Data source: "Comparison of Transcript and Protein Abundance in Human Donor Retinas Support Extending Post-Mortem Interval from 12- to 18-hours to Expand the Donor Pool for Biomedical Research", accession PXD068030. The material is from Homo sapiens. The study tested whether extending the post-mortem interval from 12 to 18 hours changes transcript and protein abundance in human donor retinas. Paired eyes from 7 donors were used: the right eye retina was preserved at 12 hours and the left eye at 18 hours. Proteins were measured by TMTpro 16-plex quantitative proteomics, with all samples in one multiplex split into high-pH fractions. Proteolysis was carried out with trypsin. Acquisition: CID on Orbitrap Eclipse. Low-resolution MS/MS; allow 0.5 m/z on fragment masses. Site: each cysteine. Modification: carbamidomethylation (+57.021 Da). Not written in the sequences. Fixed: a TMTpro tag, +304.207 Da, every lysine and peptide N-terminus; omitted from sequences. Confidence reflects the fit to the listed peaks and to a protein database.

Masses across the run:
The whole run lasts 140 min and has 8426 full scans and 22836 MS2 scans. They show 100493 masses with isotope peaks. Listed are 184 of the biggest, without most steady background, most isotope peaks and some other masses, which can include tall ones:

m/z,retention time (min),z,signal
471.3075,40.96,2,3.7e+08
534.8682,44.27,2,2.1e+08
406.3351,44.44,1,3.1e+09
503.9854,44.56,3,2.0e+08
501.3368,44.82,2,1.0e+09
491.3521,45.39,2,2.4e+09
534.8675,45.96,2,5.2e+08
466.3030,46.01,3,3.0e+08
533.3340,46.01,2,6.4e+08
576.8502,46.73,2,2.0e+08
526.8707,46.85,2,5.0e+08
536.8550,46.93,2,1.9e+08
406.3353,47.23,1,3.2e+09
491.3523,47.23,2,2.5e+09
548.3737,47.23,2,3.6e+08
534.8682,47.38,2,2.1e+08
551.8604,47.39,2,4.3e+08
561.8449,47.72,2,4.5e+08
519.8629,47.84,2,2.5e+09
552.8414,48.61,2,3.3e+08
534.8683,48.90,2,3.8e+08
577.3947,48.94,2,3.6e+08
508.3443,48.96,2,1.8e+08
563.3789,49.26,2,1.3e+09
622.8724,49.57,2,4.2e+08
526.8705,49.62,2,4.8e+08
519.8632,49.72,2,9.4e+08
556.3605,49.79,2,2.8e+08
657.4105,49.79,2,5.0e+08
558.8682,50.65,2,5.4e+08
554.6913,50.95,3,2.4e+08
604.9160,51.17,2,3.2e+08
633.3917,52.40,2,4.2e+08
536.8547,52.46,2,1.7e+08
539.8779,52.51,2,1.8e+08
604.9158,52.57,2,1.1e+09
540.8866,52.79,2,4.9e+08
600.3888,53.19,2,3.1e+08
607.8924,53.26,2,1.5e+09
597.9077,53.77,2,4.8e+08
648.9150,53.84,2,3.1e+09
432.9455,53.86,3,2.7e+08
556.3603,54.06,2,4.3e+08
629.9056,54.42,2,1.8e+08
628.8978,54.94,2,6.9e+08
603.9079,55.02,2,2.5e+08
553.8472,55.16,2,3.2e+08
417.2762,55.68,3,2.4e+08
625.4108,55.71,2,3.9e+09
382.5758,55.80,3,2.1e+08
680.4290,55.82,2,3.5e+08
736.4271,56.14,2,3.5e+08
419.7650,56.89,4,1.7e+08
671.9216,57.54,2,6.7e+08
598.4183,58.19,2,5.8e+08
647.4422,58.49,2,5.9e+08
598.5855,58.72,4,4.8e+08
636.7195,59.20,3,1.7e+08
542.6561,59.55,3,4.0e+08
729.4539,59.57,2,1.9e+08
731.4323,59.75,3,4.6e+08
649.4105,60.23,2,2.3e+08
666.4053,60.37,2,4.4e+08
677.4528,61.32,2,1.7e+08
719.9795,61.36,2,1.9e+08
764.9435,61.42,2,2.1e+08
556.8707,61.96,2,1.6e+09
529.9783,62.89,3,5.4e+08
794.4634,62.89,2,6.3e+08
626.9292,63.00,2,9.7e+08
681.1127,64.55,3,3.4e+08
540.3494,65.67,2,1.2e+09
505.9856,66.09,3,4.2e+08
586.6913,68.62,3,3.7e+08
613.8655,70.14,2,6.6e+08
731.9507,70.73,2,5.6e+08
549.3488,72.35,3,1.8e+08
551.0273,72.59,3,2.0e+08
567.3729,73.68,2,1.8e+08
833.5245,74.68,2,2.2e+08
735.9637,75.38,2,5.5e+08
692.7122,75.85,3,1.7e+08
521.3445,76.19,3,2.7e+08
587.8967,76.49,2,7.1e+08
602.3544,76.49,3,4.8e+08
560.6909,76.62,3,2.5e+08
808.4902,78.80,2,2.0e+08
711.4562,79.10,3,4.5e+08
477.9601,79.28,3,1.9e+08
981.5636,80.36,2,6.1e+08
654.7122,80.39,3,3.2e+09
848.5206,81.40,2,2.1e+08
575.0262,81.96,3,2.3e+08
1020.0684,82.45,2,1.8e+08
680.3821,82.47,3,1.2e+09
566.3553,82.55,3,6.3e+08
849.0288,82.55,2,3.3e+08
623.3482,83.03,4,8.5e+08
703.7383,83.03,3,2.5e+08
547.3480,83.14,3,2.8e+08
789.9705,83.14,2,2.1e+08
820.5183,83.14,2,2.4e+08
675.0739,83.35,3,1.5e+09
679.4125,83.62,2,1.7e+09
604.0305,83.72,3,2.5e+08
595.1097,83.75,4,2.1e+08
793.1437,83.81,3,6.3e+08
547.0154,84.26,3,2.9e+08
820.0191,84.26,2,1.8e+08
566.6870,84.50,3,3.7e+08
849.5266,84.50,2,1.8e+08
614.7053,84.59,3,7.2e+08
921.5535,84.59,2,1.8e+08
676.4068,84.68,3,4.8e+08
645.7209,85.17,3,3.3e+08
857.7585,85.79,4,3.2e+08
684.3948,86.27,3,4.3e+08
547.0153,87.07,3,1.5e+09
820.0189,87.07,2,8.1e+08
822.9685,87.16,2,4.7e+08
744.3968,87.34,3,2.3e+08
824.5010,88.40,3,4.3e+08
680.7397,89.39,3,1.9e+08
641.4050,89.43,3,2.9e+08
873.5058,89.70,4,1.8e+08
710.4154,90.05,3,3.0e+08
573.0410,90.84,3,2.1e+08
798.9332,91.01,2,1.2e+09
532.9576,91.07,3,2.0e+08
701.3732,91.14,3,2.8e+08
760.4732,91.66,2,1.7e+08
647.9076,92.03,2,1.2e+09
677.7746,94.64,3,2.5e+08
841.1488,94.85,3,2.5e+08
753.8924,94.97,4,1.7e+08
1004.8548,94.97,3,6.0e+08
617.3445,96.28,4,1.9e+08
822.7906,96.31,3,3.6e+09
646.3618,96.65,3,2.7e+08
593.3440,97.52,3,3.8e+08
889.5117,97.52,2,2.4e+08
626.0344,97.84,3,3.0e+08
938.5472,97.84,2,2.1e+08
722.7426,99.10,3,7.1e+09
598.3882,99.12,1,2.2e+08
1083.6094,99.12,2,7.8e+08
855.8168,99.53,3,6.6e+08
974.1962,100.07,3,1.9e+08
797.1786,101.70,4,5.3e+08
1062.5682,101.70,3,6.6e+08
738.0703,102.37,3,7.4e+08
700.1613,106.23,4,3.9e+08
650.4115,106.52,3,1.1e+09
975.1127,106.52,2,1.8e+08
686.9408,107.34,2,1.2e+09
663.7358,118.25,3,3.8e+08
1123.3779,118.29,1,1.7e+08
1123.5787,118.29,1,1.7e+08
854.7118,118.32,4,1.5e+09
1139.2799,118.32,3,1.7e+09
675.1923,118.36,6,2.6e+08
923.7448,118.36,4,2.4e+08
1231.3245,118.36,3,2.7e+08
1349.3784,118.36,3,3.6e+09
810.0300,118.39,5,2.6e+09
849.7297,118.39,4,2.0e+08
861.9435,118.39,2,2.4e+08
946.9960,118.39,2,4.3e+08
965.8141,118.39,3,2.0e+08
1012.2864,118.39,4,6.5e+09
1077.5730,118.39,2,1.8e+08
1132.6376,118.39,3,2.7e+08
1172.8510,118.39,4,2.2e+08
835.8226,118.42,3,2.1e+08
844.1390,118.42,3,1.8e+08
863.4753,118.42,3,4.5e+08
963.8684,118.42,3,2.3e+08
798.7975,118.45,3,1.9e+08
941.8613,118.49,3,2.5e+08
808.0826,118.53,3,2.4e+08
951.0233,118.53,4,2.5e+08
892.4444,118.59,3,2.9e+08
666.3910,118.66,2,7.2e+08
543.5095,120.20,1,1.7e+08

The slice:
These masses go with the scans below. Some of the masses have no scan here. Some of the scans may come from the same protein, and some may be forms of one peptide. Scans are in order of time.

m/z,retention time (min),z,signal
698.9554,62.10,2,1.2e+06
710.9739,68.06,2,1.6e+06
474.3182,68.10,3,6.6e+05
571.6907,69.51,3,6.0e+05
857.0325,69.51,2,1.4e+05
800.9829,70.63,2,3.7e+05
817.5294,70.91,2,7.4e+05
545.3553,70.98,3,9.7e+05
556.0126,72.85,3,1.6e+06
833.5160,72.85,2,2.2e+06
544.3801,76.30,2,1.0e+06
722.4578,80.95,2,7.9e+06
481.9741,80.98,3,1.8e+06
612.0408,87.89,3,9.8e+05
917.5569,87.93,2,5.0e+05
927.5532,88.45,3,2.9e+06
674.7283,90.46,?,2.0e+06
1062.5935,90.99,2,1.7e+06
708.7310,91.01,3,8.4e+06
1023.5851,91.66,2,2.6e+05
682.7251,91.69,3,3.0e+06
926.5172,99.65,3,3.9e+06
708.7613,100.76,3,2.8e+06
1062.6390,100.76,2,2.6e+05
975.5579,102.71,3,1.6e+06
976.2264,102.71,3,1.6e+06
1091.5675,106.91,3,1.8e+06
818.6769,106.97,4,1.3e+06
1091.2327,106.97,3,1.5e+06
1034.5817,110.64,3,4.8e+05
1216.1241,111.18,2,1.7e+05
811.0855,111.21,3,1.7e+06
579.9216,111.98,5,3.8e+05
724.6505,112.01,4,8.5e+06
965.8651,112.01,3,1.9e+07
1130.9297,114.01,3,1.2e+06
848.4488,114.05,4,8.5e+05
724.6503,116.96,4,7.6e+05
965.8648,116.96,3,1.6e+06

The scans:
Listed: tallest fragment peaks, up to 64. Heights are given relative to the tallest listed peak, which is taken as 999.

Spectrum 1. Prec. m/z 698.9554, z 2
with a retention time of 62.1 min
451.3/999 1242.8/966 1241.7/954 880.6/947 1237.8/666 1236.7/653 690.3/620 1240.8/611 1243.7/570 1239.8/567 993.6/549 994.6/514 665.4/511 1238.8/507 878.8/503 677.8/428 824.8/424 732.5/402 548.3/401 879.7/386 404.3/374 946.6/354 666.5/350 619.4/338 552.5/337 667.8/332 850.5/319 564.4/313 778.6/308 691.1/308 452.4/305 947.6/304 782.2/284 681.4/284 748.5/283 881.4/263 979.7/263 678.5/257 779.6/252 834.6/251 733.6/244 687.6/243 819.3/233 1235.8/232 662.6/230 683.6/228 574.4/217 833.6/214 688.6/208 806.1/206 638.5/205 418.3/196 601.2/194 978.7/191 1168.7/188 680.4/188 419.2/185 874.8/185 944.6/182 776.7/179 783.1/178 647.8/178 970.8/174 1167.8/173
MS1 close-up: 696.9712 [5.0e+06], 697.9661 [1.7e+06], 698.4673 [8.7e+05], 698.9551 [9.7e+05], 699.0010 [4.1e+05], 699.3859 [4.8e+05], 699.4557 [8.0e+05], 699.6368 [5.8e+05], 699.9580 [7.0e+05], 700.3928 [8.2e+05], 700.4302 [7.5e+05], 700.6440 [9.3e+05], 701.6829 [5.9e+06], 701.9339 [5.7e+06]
Peak labels:
404.3: b(1)
451.3: y(1)
452.4: y(1) iso1
564.4: y(2)
619.4: b(3)
665.4: y(3)
690.3: precursor-H2O++
732.5: b(4)
733.6: b(4) iso1
778.6: y(4)
833.6: b(5)
946.6: b(6)
993.6: y(6)
Best match: VQSLTIK
Probability: 50%
Protein: Ankyrin repeat domain-containing protein 50 (ANKRD50, Q9ULJ7), if the peptide is right

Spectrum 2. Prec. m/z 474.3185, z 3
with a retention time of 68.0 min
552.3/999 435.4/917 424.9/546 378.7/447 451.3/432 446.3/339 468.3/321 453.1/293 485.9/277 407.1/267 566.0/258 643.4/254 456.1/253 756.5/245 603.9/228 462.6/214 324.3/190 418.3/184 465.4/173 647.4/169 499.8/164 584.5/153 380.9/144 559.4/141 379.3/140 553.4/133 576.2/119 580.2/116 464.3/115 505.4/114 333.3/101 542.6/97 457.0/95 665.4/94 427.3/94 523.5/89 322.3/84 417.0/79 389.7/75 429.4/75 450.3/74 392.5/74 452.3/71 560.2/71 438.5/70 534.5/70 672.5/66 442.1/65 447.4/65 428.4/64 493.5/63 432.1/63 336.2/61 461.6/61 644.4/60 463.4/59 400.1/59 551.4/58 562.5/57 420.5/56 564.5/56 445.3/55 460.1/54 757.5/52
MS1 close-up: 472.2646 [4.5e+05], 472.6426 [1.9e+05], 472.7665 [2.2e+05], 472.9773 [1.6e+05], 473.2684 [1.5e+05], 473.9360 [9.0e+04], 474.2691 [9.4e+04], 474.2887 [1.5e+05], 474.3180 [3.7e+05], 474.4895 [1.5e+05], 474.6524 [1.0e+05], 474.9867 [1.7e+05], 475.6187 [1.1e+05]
Peak labels:
333.3: y(3)++
378.7: b(4)++
418.3: b(1)
435.4: b(5)++
451.3: y(1)
452.3: y(1) iso1
468.3: precursor-H2O+++
485.9: b(6)++
552.3: y(2)
553.4: y(2) iso1
643.4: b(3)
644.4: b(3) iso1
647.4: y(3)-H2O
665.4: y(3)
756.5: b(4)
757.5: b(4) iso1
Best match: IPQILTK
Probability: 98%
Protein: Damage-control phosphatase ARMT1 (ARMT1, Q9H993)

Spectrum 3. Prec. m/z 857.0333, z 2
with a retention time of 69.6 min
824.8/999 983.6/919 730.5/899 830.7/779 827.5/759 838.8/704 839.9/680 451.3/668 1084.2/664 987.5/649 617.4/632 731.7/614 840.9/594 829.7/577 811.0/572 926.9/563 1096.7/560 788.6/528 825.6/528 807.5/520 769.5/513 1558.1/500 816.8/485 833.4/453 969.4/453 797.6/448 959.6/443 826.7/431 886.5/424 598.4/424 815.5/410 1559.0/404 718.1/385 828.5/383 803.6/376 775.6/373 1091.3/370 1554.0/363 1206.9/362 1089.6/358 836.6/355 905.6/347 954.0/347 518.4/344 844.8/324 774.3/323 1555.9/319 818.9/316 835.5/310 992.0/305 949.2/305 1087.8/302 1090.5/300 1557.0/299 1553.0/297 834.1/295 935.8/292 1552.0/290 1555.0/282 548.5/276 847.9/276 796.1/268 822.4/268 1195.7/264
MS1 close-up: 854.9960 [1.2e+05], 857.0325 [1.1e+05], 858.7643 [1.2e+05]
Peak labels:
451.3: y(1)
518.4: b(2)
598.4: y(2)
617.4: b(3)
730.5: b(4)
769.5: b(5)-H2O
827.5: y(4)
828.5: y(4) iso1
847.9: precursor-H2O++
886.5: b(6)
983.6: y(6)
1096.7: y(7)
1195.7: y(8)
Best match: NVVLGVTQFK
Probability: 99%
Protein: C-myc promoter-binding protein (DENND4A, Q7Z401)

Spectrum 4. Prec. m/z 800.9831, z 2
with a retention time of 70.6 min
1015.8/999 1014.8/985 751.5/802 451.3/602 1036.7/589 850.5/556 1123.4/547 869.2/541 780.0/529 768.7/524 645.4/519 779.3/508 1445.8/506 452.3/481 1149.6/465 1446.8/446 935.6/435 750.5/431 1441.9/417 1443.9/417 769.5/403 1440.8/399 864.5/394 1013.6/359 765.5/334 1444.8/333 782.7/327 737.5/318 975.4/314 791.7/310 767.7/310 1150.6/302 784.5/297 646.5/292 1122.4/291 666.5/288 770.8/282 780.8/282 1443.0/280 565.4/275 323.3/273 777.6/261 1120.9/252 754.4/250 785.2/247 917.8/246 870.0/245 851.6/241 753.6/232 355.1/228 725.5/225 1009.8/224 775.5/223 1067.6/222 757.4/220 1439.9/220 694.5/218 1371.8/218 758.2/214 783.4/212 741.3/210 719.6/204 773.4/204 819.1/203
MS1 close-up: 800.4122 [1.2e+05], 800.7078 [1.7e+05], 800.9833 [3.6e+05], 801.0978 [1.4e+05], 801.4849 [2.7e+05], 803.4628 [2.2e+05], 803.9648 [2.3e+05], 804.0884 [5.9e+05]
Peak labels:
451.3: y(1)
565.4: b(2)
666.5: b(3)
694.5: y(3)
737.5: b(4)
751.5: y(4)
791.7: precursor-H2O++
850.5: b(5)
851.6: b(5) iso1
864.5: y(5)
935.6: y(6)
1036.7: y(7)
1149.6: y(8)
Best match: FLTALGNEK
Probability: 99%
Protein: Histone-lysine N-methyltransferase SETD2 (SETD2, Q9BYW2)

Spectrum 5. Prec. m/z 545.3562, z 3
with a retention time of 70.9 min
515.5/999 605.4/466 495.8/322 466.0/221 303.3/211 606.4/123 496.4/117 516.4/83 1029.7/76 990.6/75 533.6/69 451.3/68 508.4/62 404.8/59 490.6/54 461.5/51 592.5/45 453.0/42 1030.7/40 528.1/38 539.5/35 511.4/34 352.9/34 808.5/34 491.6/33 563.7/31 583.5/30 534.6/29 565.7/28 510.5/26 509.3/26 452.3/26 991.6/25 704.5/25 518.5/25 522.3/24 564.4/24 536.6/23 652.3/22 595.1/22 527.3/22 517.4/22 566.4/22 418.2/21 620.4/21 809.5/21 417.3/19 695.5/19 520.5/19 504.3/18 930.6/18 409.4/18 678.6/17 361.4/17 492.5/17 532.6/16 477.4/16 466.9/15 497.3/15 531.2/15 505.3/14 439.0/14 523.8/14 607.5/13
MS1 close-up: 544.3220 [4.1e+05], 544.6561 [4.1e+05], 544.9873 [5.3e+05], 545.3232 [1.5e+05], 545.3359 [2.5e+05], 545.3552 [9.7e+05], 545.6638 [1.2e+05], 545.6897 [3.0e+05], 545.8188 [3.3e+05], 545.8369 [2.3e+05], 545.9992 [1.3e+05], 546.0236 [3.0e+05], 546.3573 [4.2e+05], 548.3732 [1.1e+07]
Peak labels:
303.3: y(3)++
451.3: y(1)
452.3: y(1) iso1
466.0: y(6)++ or b(7)++
508.4: y(2)
515.5: b(8)++
592.5: b(10)++
605.4: y(3)
606.4: y(3) iso1
1029.7: b(8)
1030.7: b(8) iso1
Best match: AAGISLIVPGK
Probability: 99%
Protein: Rap1 GTPase-activating protein 1 (RAP1GAP, P47736)

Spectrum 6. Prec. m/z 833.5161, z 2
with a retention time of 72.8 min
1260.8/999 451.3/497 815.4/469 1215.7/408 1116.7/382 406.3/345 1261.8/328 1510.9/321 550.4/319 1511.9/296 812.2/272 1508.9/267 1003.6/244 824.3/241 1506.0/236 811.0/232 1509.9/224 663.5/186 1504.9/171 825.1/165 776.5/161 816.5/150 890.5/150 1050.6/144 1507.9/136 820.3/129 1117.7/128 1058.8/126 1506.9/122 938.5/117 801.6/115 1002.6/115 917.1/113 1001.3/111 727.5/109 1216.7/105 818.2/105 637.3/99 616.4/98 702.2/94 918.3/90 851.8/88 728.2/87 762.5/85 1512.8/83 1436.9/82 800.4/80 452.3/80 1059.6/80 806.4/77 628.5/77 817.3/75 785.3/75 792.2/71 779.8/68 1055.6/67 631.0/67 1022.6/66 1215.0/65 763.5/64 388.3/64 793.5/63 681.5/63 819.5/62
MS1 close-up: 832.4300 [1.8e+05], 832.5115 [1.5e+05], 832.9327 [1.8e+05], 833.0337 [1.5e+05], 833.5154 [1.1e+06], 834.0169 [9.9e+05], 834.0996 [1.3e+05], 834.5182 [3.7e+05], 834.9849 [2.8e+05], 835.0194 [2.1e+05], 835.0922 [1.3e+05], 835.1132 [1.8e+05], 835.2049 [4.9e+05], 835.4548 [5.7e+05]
Peak labels:
406.3: b(1)
451.3: y(1)
452.3: y(1) iso1
550.4: y(2)
616.4: b(3)
631.0: y(8)++
663.5: y(3)
776.5: y(4) or b(4)
890.5: b(5) or y(5)
1003.6: b(6)
1050.6: y(6)
1116.7: b(7)
1117.7: b(7) iso1
1215.7: b(8)
1216.7: b(8) iso1
1260.8: y(8)
1261.8: y(8) iso1
Best match: TPLCNLLVK
Probability: 99%
Protein: Protein C-mannosyl-transferase DPY19L1 (DPY19L1, Q2PZI1)

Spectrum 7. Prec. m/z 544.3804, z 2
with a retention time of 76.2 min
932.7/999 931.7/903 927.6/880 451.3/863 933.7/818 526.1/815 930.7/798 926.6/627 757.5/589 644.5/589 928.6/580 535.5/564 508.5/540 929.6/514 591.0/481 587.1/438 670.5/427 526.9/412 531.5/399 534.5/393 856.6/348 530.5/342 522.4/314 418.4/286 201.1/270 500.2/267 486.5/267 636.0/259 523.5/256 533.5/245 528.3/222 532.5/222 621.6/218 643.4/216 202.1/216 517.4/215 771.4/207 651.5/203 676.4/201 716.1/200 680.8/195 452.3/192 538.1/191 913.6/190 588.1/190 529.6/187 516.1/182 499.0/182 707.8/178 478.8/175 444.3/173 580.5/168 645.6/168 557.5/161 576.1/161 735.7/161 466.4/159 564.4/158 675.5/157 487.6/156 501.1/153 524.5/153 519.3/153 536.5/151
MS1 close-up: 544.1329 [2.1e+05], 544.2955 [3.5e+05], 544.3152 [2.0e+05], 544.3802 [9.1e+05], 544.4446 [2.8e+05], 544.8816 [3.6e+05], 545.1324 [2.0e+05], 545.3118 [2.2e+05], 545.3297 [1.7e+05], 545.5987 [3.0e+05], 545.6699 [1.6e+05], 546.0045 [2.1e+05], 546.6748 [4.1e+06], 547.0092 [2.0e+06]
Peak labels:
418.4: b(1)
444.3: y(4)
535.5: precursor-H2O++
557.5: y(5)
644.5: b(3)
645.6: b(3) iso1
670.5: y(6)
757.5: b(4)
856.6: b(5)
913.6: b(6)
Best match: LLILVGR
Probability: 85%
Protein: C->U-editing enzyme APOBEC-2 (APOBEC2, Q9Y235)

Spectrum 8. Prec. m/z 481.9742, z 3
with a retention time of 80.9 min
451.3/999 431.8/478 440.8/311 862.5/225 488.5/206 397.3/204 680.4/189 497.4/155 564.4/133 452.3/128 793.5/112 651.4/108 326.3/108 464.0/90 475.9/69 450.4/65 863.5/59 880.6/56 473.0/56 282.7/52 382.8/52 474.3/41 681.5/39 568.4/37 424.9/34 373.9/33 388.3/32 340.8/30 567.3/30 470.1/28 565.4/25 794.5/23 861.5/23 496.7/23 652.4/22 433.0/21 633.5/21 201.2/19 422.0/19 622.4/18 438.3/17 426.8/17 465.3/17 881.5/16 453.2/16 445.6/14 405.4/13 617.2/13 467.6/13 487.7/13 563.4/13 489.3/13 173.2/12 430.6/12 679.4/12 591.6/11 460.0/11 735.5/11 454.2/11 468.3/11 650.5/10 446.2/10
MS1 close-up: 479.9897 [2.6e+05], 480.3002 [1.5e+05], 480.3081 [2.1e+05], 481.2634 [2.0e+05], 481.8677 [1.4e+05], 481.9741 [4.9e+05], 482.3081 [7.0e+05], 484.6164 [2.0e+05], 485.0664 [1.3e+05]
Peak labels:
282.7: y(2)++
326.3: y(3)++
382.8: y(4)++
388.3: b(4)-H2O++
397.3: b(4)++
431.8: b(5)-H2O++
440.8: b(5)++
451.3: y(1)
452.3: y(1) iso1
488.5: b(6)-H2O++
497.4: b(6)++
564.4: y(2)
565.4: y(2) iso1
567.3: b(2)
633.5: y(3)-H2O
651.4: y(3)
680.4: b(3)
681.5: b(3) iso1
793.5: b(4)
794.5: b(4) iso1
862.5: b(5)-H2O
863.5: b(5)-H2O iso1
880.6: b(5)
881.5: b(5) iso1
Best match: DFLLSLK
Probability: 99%
Protein: Kinectin (KTN1, Q86UP2)

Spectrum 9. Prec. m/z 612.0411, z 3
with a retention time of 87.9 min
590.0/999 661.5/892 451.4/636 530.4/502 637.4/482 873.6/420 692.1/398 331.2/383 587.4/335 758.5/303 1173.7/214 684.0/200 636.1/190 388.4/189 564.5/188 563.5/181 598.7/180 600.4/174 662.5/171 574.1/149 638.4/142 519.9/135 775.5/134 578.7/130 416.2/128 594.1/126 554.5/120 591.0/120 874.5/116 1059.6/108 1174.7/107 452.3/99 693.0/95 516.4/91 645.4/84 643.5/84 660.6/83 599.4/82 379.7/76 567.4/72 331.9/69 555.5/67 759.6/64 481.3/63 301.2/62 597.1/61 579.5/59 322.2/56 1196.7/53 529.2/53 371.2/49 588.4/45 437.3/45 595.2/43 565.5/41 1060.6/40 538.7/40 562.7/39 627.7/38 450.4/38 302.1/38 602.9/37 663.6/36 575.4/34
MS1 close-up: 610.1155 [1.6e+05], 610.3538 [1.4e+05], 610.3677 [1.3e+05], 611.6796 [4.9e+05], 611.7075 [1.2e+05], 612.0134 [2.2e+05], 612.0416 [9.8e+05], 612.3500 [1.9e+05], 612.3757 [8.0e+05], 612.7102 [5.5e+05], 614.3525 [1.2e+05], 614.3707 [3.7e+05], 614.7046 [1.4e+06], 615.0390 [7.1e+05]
Peak labels:
331.2: y(3)++
388.4: y(4)++
437.3: b(5)++
451.4: y(1)
452.3: y(1) iso1
481.3: y(5)++
530.4: b(6)++
564.5: y(2)
565.5: y(2) iso1
587.4: b(7)++
636.1: b(8)++
645.4: b(3)
661.5: y(3)
662.5: y(3) iso1
692.1: b(9)++
758.5: b(4)
759.6: b(4) iso1
775.5: y(4)
873.6: b(5)
874.5: b(5) iso1
1059.6: b(6)
1060.6: b(6) iso1
1173.7: b(7)
1174.7: b(7) iso1
Best match: VQLIDWNPLK
Probability: 99%
Protein: Intron Large complex component GCFC2 (GCFC2, P16383)

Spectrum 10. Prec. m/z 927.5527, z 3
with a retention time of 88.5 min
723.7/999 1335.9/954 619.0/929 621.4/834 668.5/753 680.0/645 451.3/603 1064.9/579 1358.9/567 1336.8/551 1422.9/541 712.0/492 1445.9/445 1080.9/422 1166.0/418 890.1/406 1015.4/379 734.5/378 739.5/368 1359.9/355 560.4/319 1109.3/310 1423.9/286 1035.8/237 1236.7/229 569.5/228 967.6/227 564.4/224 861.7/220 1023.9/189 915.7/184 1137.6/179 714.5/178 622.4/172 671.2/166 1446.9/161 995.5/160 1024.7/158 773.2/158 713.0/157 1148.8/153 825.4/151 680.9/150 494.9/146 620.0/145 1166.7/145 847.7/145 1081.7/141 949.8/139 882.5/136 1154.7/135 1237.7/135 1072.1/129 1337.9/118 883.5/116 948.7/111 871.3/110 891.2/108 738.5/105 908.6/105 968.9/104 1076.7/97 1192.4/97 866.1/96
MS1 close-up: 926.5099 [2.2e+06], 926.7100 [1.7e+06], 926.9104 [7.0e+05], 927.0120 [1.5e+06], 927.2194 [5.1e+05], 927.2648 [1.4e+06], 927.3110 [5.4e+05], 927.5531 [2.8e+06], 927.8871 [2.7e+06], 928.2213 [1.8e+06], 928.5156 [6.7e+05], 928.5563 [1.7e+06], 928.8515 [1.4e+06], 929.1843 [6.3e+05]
Peak labels:
451.3: y(1)
564.4: y(2)
569.5: b(2) or b(8)++
621.4: y(3)
622.4: y(3) iso1
668.5: b(10)++ or b(3)
680.0: y(10)++
712.0: b(11)++
714.5: y(11)-H2O++
723.7: y(11)++
734.5: y(4)
739.5: b(4)
773.2: y(12)++
847.7: y(5)
948.7: y(6)
967.6: b(16)++
1015.4: b(17)-H2O++
1076.7: y(7)
1080.9: b(18)++
1109.3: b(19)++
1137.6: b(8)
1166.0: b(20)++
1236.7: b(9)
1237.7: b(9) iso1
1335.9: b(10)
1336.8: b(10) iso1
1358.9: y(10)
1359.9: y(10) iso1
1422.9: b(11)
1423.9: b(11) iso1
1445.9: y(11)
1446.9: y(11) iso1
Best match: YTVAPTSLVVSPGQQTLLGLK
Probability: 99%
Protein: Transmembrane protein 209 (TMEM209, Q96SK2)

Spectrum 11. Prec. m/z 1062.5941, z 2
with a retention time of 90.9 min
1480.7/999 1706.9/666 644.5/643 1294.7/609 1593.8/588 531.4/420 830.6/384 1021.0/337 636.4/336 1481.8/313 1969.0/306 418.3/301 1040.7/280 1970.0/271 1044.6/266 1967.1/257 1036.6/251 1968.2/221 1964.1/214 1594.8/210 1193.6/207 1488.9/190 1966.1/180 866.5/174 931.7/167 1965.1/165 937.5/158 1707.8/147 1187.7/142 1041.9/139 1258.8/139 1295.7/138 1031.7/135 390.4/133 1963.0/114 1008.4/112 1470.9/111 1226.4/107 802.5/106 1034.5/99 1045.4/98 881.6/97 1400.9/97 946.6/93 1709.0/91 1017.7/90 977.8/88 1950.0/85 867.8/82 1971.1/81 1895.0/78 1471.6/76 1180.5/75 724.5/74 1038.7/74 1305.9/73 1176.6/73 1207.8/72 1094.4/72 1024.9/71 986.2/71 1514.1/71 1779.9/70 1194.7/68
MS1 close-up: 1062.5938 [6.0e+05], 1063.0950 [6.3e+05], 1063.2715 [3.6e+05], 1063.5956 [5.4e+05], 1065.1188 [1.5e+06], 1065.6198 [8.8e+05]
Peak labels:
390.4: a(1)
418.3: b(1)
531.4: b(2)
636.4: y(6)
644.5: b(3)
802.5: a(4)
830.6: b(4)
866.5: y(8)
931.7: b(5)
937.5: y(9)
1031.7: a(6)
1176.6: y(11)-NH3
1187.7: b(7)
1193.6: y(11)
1194.7: y(11) iso1
1258.8: b(8)
1294.7: y(12)
1295.7: y(12) iso1
1470.9: b(10)-H2O
1480.7: y(13)
1481.8: y(13) iso1
1488.9: b(10)
1593.8: y(14)
1594.8: y(14) iso1
1706.9: y(15)
1707.8: y(15) iso1
1709.0: b(12)
1779.9: b(13)
1950.0: b(15)
Best match: LLLWTQQATEGYAGIR
Probability: 99%
Protein: Dystonin (DST, Q03001)

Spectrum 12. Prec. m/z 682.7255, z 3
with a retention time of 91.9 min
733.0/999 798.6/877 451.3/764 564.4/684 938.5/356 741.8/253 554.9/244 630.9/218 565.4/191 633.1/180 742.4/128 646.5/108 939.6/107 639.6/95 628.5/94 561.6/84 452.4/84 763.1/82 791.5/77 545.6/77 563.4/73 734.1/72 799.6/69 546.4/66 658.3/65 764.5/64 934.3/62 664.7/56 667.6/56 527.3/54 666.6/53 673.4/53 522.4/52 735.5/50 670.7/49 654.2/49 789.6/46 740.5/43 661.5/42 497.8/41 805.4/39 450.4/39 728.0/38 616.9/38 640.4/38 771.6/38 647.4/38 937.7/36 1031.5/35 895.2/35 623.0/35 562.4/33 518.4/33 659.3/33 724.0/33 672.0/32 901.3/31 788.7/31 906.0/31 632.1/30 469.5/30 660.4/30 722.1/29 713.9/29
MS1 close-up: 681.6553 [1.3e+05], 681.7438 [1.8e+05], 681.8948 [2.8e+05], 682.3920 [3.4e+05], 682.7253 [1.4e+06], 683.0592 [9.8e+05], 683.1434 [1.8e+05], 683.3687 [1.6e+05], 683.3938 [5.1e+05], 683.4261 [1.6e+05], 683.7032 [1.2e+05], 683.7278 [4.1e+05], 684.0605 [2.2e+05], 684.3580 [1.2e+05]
Peak labels:
451.3: y(1)
554.9: y(7)++
564.4: y(2)
628.5: y(8)++
633.1: b(8)-H2O++
733.0: b(10)-H2O++
741.8: b(10)++ or y(10)++
764.5: y(4)
791.5: b(4)
938.5: b(5)
939.6: b(5) iso1
Best match: FLPEFPSCSLLK
Probability: 99%
Protein: Leucine-rich repeat-containing protein 40 (LRRC40, Q9H9A6)

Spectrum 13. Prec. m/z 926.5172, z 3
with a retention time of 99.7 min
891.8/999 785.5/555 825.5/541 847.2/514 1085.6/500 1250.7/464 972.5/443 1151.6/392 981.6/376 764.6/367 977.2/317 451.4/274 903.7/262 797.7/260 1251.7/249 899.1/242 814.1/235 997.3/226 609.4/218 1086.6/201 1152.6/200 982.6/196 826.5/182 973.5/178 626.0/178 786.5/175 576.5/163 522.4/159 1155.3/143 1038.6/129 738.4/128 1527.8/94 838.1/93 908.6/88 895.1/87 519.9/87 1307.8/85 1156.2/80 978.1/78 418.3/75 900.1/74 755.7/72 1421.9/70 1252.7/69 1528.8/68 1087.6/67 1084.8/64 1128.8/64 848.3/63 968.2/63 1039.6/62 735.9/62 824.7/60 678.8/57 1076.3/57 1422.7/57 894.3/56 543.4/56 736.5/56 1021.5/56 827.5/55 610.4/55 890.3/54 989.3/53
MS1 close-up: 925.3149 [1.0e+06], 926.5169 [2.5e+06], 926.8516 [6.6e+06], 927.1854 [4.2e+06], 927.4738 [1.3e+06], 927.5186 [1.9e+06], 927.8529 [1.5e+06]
Peak labels:
418.3: b(1)
451.4: y(1)
519.9: b(7)++
522.4: y(2)
543.4: y(7)++
576.5: b(8)++
609.4: y(3)
610.4: y(3) iso1
626.0: b(9)++
678.8: y(10)++
735.9: y(11)++
738.4: y(4)
764.6: y(12)++
785.5: b(4)
786.5: b(4) iso1
797.7: b(13)++
814.1: y(13)++
825.5: y(5)
826.5: y(5) iso1
838.1: b(14)-H2O++
847.2: b(14)++
899.1: y(15)++
903.7: b(15)++
968.2: b(16)-H2O++
972.5: y(6)
973.5: y(6) iso1
977.2: b(16)++
981.6: b(6)
982.6: b(6) iso1
997.3: y(17)++
1038.6: b(7)
1039.6: b(7) iso1
1076.3: b(18)-H2O++
1085.6: y(7)
1086.6: y(7) iso1
1128.8: b(19)++
1151.6: b(8)
1152.6: b(8) iso1
1155.3: b(20)-H2O++
1250.7: b(9)
1251.7: b(9) iso1
1307.8: b(10)
1421.9: b(11)
1422.7: b(11) iso1
1527.8: y(12)
1528.8: y(12) iso1
Best match: IFGYPVGIVGNN[+0.9840]GVLFSESAK
Probability: 85%
Competing matches: IFGYPVGIVGN[+0.9840]NGVLFSESAK (prob. 10%)
The peaks do not settle the modification site.
Protein: Methylcrotonoyl-CoA carboxylase beta chain, mitochondrial (MCCC2, Q9HCC0)

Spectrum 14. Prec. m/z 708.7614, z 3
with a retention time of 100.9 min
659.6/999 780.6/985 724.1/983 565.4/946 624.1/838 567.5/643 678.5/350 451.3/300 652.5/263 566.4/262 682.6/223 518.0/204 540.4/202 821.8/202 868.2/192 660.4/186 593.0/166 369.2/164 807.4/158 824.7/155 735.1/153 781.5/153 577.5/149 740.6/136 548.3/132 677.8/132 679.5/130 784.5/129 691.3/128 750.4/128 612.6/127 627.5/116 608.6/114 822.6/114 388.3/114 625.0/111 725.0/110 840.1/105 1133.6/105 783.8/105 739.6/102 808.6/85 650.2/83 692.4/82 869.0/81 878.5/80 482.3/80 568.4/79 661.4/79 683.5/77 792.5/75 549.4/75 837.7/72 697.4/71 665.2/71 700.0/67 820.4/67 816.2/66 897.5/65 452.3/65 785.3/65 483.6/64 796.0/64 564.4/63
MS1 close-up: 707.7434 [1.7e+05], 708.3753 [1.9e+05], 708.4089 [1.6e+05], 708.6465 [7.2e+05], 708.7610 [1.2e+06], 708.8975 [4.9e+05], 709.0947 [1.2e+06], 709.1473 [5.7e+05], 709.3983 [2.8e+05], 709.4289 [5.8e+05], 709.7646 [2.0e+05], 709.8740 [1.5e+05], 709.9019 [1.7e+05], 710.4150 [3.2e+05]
Peak labels:
451.3: y(1)
452.3: y(1) iso1
518.0: b(6)++
548.3: y(2)-NH3
565.4: y(2)
566.4: y(2) iso1
567.5: b(7)++
624.1: b(8)++
659.6: b(9)++
678.5: y(3)
724.1: b(10)++
780.6: b(11)++
792.5: b(4)
807.4: y(4)
837.7: b(12)++
878.5: y(5)
1133.6: b(7)
Best match: NIFLNQVLAEINK
Probability: 90%
Protein: Exocyst complex component 4 (EXOC4, Q96A65)

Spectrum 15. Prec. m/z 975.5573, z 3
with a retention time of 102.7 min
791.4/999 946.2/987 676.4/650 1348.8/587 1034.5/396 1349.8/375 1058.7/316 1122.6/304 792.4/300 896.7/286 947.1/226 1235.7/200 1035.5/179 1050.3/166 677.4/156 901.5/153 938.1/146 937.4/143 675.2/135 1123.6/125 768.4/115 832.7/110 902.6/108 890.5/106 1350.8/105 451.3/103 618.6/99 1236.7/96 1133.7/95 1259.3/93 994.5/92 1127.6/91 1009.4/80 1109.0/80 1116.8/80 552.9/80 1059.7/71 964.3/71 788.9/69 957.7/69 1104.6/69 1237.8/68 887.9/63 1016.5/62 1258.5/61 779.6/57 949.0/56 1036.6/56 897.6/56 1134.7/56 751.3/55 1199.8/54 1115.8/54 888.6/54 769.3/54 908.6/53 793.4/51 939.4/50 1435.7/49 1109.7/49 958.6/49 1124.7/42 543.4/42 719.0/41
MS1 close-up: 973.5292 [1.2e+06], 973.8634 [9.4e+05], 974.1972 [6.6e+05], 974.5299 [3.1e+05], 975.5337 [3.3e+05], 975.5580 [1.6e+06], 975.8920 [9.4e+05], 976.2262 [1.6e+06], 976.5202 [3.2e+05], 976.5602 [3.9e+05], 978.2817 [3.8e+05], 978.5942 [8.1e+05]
Peak labels:
451.3: y(1)
618.6: b(8)++
676.4: y(3)
677.4: y(3) iso1
779.6: b(4)
788.9: y(12)++
791.4: y(4)
792.4: y(4) iso1
832.7: b(12)++
890.5: y(5)
896.7: b(13)++
908.6: b(5)
946.2: b(14)++
1016.5: y(7)-H2O
1034.5: y(7)
1035.5: y(7) iso1
1058.7: b(17)-H2O++
1104.6: b(7)-H2O
1122.6: b(7)
1123.6: b(7) iso1
1133.7: y(8)
1134.7: y(8) iso1
1235.7: b(8)
1236.7: b(8) iso1
1348.8: b(9)
1349.8: b(9) iso1
1435.7: b(10)
Best match: IFTLETILISNNQVGSVDPQK
Probability: 99%
Protein: Leucine-rich repeat-containing protein 40 (LRRC40, Q9H9A6)

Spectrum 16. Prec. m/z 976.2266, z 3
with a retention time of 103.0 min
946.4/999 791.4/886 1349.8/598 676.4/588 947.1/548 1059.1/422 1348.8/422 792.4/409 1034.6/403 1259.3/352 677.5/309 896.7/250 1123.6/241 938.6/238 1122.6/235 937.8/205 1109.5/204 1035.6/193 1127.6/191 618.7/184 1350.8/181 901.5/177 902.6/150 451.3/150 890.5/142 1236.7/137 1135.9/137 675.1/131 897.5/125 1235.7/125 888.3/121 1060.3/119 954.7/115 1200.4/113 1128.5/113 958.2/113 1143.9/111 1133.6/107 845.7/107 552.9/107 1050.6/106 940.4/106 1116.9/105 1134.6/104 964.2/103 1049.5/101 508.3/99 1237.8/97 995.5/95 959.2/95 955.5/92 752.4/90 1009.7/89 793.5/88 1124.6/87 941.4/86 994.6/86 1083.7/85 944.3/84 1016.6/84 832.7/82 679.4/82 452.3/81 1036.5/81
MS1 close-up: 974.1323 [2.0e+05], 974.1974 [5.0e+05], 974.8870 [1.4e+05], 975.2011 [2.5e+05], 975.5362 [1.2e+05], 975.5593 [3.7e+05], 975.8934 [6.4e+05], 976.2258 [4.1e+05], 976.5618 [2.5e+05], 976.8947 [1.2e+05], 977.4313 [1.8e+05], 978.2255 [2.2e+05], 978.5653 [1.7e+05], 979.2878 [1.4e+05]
Peak labels:
451.3: y(1)
676.4: y(3)
677.5: y(3) iso1
791.4: y(4)
792.4: y(4) iso1
832.7: b(12)++
845.7: y(13)++
890.5: y(5)
896.7: b(13)++
946.4: b(14)++
1034.6: y(7)
1035.6: y(7) iso1
1122.6: b(7)
1133.6: y(8)
1235.7: b(8)
1348.8: b(9)
Best match: IFTLETILISNNQVGSVDPQK isolated at M+2
Probability: 95%
Protein: Leucine-rich repeat-containing protein 40 (LRRC40, Q9H9A6)

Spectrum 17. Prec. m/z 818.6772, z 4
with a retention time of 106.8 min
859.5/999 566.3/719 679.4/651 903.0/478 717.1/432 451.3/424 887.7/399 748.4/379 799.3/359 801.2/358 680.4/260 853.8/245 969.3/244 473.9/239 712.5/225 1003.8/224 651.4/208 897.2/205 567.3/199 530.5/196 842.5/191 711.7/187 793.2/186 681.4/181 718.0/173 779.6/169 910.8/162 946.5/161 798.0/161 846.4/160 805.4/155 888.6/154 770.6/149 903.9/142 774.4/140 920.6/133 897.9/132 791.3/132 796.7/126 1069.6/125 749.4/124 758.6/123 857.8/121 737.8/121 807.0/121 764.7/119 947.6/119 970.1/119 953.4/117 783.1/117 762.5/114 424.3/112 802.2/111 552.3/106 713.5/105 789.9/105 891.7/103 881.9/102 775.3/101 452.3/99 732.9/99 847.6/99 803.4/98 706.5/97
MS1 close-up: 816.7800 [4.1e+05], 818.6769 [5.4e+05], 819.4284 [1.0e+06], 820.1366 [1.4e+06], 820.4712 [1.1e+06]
Peak labels:
451.3: y(1)
452.3: y(1) iso1
566.3: y(2)
567.3: y(2) iso1
679.4: y(3)
680.4: y(3) iso1
717.1: b(10)++
748.4: b(4)
749.4: b(4) iso1
799.3: y(11)++
842.5: y(4)
887.7: b(13)++
920.6: y(13)++
946.5: b(6)
947.6: b(6) iso1
Best match: SELNVVLQNMNQVYSMSSTYIDK
Probability: 90%
Protein: Dystonin (DST, Q03001)

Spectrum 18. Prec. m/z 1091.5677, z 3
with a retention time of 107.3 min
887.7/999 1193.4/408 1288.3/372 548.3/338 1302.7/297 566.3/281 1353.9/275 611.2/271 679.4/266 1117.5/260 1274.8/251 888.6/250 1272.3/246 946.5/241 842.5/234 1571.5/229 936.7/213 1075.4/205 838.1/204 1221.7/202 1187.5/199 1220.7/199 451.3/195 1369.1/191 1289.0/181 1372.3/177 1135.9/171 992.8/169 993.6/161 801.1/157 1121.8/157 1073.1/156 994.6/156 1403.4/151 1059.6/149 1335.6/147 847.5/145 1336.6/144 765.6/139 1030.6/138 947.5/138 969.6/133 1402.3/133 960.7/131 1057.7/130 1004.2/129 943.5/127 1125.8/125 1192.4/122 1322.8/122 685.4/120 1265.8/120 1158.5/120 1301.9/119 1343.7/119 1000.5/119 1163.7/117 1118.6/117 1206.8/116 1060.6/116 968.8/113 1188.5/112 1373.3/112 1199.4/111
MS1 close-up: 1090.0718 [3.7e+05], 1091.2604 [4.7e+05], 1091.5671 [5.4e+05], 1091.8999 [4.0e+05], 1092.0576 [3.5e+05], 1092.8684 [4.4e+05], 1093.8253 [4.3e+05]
Peak labels:
451.3: y(1)
548.3: y(2)-H2O
566.3: y(2)
679.4: y(3)
838.1: b(12)++
842.5: y(4)
847.5: b(5)
887.7: b(13)++
943.5: y(5)
946.5: b(6)
947.5: b(6) iso1
1030.6: y(6)
1059.6: b(7)
1060.6: b(7) iso1
1117.5: y(7)
1118.6: y(7) iso1
1121.8: b(17)++
1163.7: y(17)++
1206.8: b(19)-H2O++
1288.3: b(20)-H2O++
1335.6: y(9)
1336.6: y(9) iso1
1353.9: b(21)++
1402.3: b(22)-H2O++
Best match: SELNVVLQNMNQVYSMSSTYIDK isolated at M+1
Probability: 99%
Protein: Dystonin (DST, Q03001)

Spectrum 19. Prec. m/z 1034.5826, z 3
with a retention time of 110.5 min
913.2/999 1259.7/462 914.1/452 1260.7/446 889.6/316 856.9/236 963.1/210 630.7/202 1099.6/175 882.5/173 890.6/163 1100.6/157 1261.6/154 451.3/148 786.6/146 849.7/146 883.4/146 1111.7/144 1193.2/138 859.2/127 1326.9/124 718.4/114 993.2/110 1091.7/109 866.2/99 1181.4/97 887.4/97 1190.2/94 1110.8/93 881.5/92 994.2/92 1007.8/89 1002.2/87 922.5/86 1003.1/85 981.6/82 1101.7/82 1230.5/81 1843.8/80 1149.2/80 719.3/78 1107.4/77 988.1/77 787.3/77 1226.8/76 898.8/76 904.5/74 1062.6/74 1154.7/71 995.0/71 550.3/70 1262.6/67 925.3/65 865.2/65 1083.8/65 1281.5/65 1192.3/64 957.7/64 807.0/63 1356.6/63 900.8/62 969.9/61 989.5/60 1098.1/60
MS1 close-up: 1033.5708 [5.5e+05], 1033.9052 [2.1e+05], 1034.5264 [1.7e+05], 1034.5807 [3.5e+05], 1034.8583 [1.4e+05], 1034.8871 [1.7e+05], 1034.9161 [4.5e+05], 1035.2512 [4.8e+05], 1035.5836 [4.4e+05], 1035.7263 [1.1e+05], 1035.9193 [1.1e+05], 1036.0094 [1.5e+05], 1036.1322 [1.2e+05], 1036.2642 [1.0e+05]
Peak labels:
451.3: y(1)
630.7: y(8)++
786.6: b(11)++
889.6: y(5)
890.6: y(5) iso1
913.2: b(14)-H2O++
922.5: b(14)++
993.2: b(15)-H2O++
1002.2: b(15)++
1062.6: b(7)
1098.1: b(17)-H2O++
1099.6: y(7)
1107.4: b(17)++
1259.7: y(8)
1260.7: y(8) iso1
1356.6: b(9)
Best match: FIVVEGLYMNTGTICPLPELVK
Probability: 90%
Protein: Serine palmitoyltransferase 1 (SPTLC1, O15269)

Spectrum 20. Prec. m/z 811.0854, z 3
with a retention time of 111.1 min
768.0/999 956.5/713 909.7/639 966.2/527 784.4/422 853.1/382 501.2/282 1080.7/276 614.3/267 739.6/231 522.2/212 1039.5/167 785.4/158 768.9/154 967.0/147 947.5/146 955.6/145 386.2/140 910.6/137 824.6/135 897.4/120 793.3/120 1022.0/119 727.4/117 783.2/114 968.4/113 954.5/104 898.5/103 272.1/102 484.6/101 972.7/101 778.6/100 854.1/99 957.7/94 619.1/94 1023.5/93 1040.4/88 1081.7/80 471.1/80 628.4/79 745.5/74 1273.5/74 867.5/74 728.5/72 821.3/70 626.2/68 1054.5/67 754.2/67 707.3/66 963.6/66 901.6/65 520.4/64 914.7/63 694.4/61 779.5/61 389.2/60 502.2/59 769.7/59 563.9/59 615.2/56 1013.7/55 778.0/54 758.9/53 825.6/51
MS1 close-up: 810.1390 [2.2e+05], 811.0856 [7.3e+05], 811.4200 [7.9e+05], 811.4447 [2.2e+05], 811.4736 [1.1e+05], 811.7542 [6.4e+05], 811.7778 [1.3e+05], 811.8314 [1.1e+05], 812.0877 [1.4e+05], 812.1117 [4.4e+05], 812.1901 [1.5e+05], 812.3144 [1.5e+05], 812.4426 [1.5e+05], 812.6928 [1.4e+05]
Peak labels:
272.1: y(2)
386.2: y(3)
501.2: y(4)
502.2: y(4) iso1
614.3: y(5)
615.2: y(5) iso1
694.4: b(9)++
707.3: b(3)
727.4: y(6)
728.5: y(6) iso1
758.9: b(10)-H2O++
768.0: b(10)++
784.4: y(7)
785.4: y(7) iso1
821.3: b(4)
824.6: b(11)++
853.1: b(12)++
897.4: y(8)
909.7: b(13)++
966.2: b(14)++
968.4: b(5)
1023.5: b(15)++
1039.5: b(6)
1040.4: b(6) iso1
1080.7: b(16)++
1273.5: b(8)
Best match: ECINFASFNFLGLLDNPR
Probability: 99%
Protein: Serine palmitoyltransferase 1 (SPTLC1, O15269)

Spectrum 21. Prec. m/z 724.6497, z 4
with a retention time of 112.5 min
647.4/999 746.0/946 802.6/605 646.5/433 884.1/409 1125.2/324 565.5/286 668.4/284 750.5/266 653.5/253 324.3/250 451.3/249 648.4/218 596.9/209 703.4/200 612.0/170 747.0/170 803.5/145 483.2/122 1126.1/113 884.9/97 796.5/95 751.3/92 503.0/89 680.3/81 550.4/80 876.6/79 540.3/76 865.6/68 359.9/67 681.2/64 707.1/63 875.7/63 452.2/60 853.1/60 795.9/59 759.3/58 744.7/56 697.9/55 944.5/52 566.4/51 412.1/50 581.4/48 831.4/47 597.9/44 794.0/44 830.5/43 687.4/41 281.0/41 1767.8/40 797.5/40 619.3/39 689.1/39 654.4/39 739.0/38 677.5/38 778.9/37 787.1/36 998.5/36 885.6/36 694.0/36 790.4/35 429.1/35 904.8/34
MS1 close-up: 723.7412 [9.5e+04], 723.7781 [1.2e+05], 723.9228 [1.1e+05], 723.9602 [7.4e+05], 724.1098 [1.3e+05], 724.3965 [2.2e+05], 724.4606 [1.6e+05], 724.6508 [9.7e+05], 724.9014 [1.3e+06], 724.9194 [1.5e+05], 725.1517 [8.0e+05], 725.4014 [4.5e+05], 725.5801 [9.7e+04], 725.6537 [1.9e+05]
Peak labels:
324.3: y(3)++
359.9: y(4)++
451.3: y(1)
565.5: y(8)++
596.9: b(8)++
647.4: y(3)
648.4: y(3) iso1
653.5: b(9)++
677.5: b(4)
703.4: y(10)++
739.0: y(11)++
746.0: b(11)++
787.1: y(12)-H2O++
790.4: b(5)
795.9: y(12)++
802.6: b(12)++
884.1: b(13)++
885.6: y(6)-H2O
1125.2: b(18)++
Best match: DGTVLCELINALYPEGQAPVK
Probability: 99%
Protein: Transgelin-2 (TAGLN2, P37802)

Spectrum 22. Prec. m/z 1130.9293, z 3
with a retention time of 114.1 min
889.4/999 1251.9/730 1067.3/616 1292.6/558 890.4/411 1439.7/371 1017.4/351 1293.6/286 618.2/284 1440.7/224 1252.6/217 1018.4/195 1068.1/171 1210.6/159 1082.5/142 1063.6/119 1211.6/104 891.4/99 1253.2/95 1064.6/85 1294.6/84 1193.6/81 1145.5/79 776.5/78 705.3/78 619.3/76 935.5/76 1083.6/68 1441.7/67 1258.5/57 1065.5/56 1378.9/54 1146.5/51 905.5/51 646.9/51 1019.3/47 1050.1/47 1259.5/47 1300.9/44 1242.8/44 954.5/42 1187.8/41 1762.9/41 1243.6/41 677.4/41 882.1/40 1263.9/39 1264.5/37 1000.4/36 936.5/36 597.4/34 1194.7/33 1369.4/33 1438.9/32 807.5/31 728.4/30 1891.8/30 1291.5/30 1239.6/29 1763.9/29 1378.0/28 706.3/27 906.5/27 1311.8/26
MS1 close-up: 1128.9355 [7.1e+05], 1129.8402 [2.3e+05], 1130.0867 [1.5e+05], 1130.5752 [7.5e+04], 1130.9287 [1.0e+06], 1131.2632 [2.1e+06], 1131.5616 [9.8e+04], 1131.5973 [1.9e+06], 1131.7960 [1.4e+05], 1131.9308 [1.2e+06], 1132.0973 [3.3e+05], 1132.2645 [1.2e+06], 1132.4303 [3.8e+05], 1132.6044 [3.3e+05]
Peak labels:
618.2: y(5)
619.3: y(5) iso1
677.4: b(4)
705.3: y(6)
706.3: y(6) iso1
776.5: b(5)
882.1: b(14)++
889.4: y(8)
890.4: y(8) iso1
905.5: b(6)
906.5: b(6) iso1
1000.4: y(9)-NH3
1017.4: y(9)
1018.4: y(9) iso1
1050.1: y(18)++
1067.3: b(17)++
1145.5: y(10)
1146.5: y(10) iso1
1187.8: b(19)++
1193.6: b(9)
1194.7: b(9) iso1
1242.8: b(20)-H2O++
1251.9: b(20)++
1258.5: y(11)
1259.5: y(11) iso1
1292.6: b(10)
1293.6: b(10) iso1
1439.7: b(11)
1440.7: b(11) iso1
1762.9: b(14)
1763.9: b(14) iso1
Best match: TSLAVECGAVFPLLEQLLQQPSSPSCVR
Probability: 99%
Protein: Importin-13 (IPO13, O94829)

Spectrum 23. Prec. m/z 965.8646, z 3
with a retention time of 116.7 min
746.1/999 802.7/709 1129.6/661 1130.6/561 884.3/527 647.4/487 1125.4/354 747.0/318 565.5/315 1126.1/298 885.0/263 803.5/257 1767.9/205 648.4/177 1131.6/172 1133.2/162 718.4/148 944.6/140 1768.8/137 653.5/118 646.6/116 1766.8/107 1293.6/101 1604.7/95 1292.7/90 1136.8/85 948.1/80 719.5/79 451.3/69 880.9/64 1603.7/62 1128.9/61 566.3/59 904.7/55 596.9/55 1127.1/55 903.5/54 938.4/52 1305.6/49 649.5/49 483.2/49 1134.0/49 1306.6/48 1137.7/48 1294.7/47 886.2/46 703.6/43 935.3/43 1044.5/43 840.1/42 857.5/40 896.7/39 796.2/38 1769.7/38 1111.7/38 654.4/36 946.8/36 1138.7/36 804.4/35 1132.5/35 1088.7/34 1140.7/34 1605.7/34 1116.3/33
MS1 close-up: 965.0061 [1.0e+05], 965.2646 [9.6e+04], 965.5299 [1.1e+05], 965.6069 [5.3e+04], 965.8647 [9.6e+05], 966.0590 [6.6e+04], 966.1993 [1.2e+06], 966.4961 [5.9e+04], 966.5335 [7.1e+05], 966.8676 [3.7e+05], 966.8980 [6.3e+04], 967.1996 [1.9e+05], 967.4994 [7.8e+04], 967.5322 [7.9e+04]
The same neutral mass as scan 21, in a different charge state, but 4 min later. The peaks in common include that scan's b(12)++, b(13)++, b(18)++, y(1), y(3), y(8)++, y(10)++ and y(12)++.
Peak labels:
451.3: y(1)
565.5: y(8)++
646.6: y(9)++
647.4: y(3)
648.4: y(3) iso1
653.5: b(9)++
703.6: y(10)++
718.4: y(4)
719.5: y(4) iso1
746.1: b(11)++
796.2: y(12)++
802.7: b(12)++
884.3: b(13)++
903.5: y(6)
1044.5: y(16)-H2O++
1125.4: b(18)++
1129.6: y(8)
1130.6: y(8) iso1
1292.7: y(9)
1305.6: b(9)
1306.6: b(9) iso1
1603.7: b(12)
1766.8: b(13)
Best match: DGTVLCELINALYPEGQAPVK
Probability: 90%
Protein: Transgelin-2 (TAGLN2, P37802)

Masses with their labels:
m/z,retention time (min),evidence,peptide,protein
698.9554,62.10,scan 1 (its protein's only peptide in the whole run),VQSLTIK (uncertain),"ANKRD50, if the peptide is right (rests on one peptide)"
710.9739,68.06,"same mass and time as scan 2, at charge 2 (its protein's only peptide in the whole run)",IPQILTK,ARMT1 (rests on one peptide)
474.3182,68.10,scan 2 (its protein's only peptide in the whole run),IPQILTK,ARMT1 (rests on one peptide)
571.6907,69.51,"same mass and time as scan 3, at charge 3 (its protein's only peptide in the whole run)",NVVLGVTQFK,DENND4A (rests on one peptide)
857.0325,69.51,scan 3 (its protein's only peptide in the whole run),NVVLGVTQFK,DENND4A (rests on one peptide)
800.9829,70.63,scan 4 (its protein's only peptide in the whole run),FLTALGNEK,SETD2 (rests on one peptide)
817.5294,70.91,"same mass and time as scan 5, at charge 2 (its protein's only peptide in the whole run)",AAGISLIVPGK,RAP1GAP (rests on one peptide)
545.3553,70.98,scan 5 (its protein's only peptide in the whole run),AAGISLIVPGK,RAP1GAP (rests on one peptide)
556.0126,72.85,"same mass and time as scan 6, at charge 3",TPLCNLLVK,DPY19L1
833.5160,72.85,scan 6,TPLCNLLVK,DPY19L1
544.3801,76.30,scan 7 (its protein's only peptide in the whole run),LLILVGR,APOBEC2 (rests on one peptide)
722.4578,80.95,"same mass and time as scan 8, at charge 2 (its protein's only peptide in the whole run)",DFLLSLK,KTN1 (rests on one peptide)
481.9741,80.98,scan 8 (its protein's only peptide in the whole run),DFLLSLK,KTN1 (rests on one peptide)
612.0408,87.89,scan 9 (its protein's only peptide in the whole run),VQLIDWNPLK,GCFC2 (rests on one peptide)
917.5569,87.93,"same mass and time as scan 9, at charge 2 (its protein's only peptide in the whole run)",VQLIDWNPLK,GCFC2 (rests on one peptide)
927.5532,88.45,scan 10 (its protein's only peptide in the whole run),YTVAPTSLVVSPGQQTLLGLK,TMEM209 (rests on one peptide)
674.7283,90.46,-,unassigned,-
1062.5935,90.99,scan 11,LLLWTQQATEGYAGIR,DST
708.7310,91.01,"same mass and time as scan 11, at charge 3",LLLWTQQATEGYAGIR,DST
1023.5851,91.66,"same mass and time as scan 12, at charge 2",FLPEFPSCSLLK,LRRC40
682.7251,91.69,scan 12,FLPEFPSCSLLK,LRRC40
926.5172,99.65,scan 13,IFGYPVGIVGNN[+0.9840]GVLFSESAK (site uncertain),MCCC2
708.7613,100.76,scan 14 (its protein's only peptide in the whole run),NIFLNQVLAEINK,EXOC4 (rests on one peptide)
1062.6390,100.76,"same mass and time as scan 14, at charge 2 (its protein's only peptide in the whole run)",NIFLNQVLAEINK,EXOC4 (rests on one peptide)
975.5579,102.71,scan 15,IFTLETILISNNQVGSVDPQK,LRRC40
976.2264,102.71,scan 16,IFTLETILISNNQVGSVDPQK isolated at M+2,LRRC40
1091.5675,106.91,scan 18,SELNVVLQNMNQVYSMSSTYIDK isolated at M+1,DST
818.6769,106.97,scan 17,SELNVVLQNMNQVYSMSSTYIDK,DST
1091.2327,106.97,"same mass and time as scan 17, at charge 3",SELNVVLQNMNQVYSMSSTYIDK,DST
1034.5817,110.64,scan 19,FIVVEGLYMNTGTICPLPELVK,SPTLC1
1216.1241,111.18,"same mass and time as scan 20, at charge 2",ECINFASFNFLGLLDNPR,SPTLC1
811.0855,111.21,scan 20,ECINFASFNFLGLLDNPR,SPTLC1
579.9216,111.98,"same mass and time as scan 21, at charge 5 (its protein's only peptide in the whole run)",DGTVLCELINALYPEGQAPVK,TAGLN2 (rests on one peptide)
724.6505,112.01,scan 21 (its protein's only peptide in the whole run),DGTVLCELINALYPEGQAPVK,TAGLN2 (rests on one peptide)
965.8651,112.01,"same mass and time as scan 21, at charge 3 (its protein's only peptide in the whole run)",DGTVLCELINALYPEGQAPVK,TAGLN2 (rests on one peptide)
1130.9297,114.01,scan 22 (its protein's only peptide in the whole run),TSLAVECGAVFPLLEQLLQQPSSPSCVR,IPO13 (rests on one peptide)
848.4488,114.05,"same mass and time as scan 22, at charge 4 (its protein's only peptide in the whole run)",TSLAVECGAVFPLLEQLLQQPSSPSCVR,IPO13 (rests on one peptide)
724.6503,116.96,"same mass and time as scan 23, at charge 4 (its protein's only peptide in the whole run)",DGTVLCELINALYPEGQAPVK,TAGLN2 (rests on one peptide)
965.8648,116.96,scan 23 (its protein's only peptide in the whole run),DGTVLCELINALYPEGQAPVK,TAGLN2 (rests on one peptide)

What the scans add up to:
- Scans 11, 17 and 18: 2 peptides of Dystonin (DST, Q03001). These scans cover residues 157-172 and 1148-1170 of its 7570 residues.
- Scans 12, 15 and 16: 2 peptides of Leucine-rich repeat-containing protein 40 (LRRC40, Q9H9A6). These scans cover residues 257-268 and 517-537 of its 602 residues.
- Scans 19 and 20: 2 peptides of Serine palmitoyltransferase 1 (SPTLC1, O15269). These scans cover residues 99-116 and 241-262 of its 473 residues.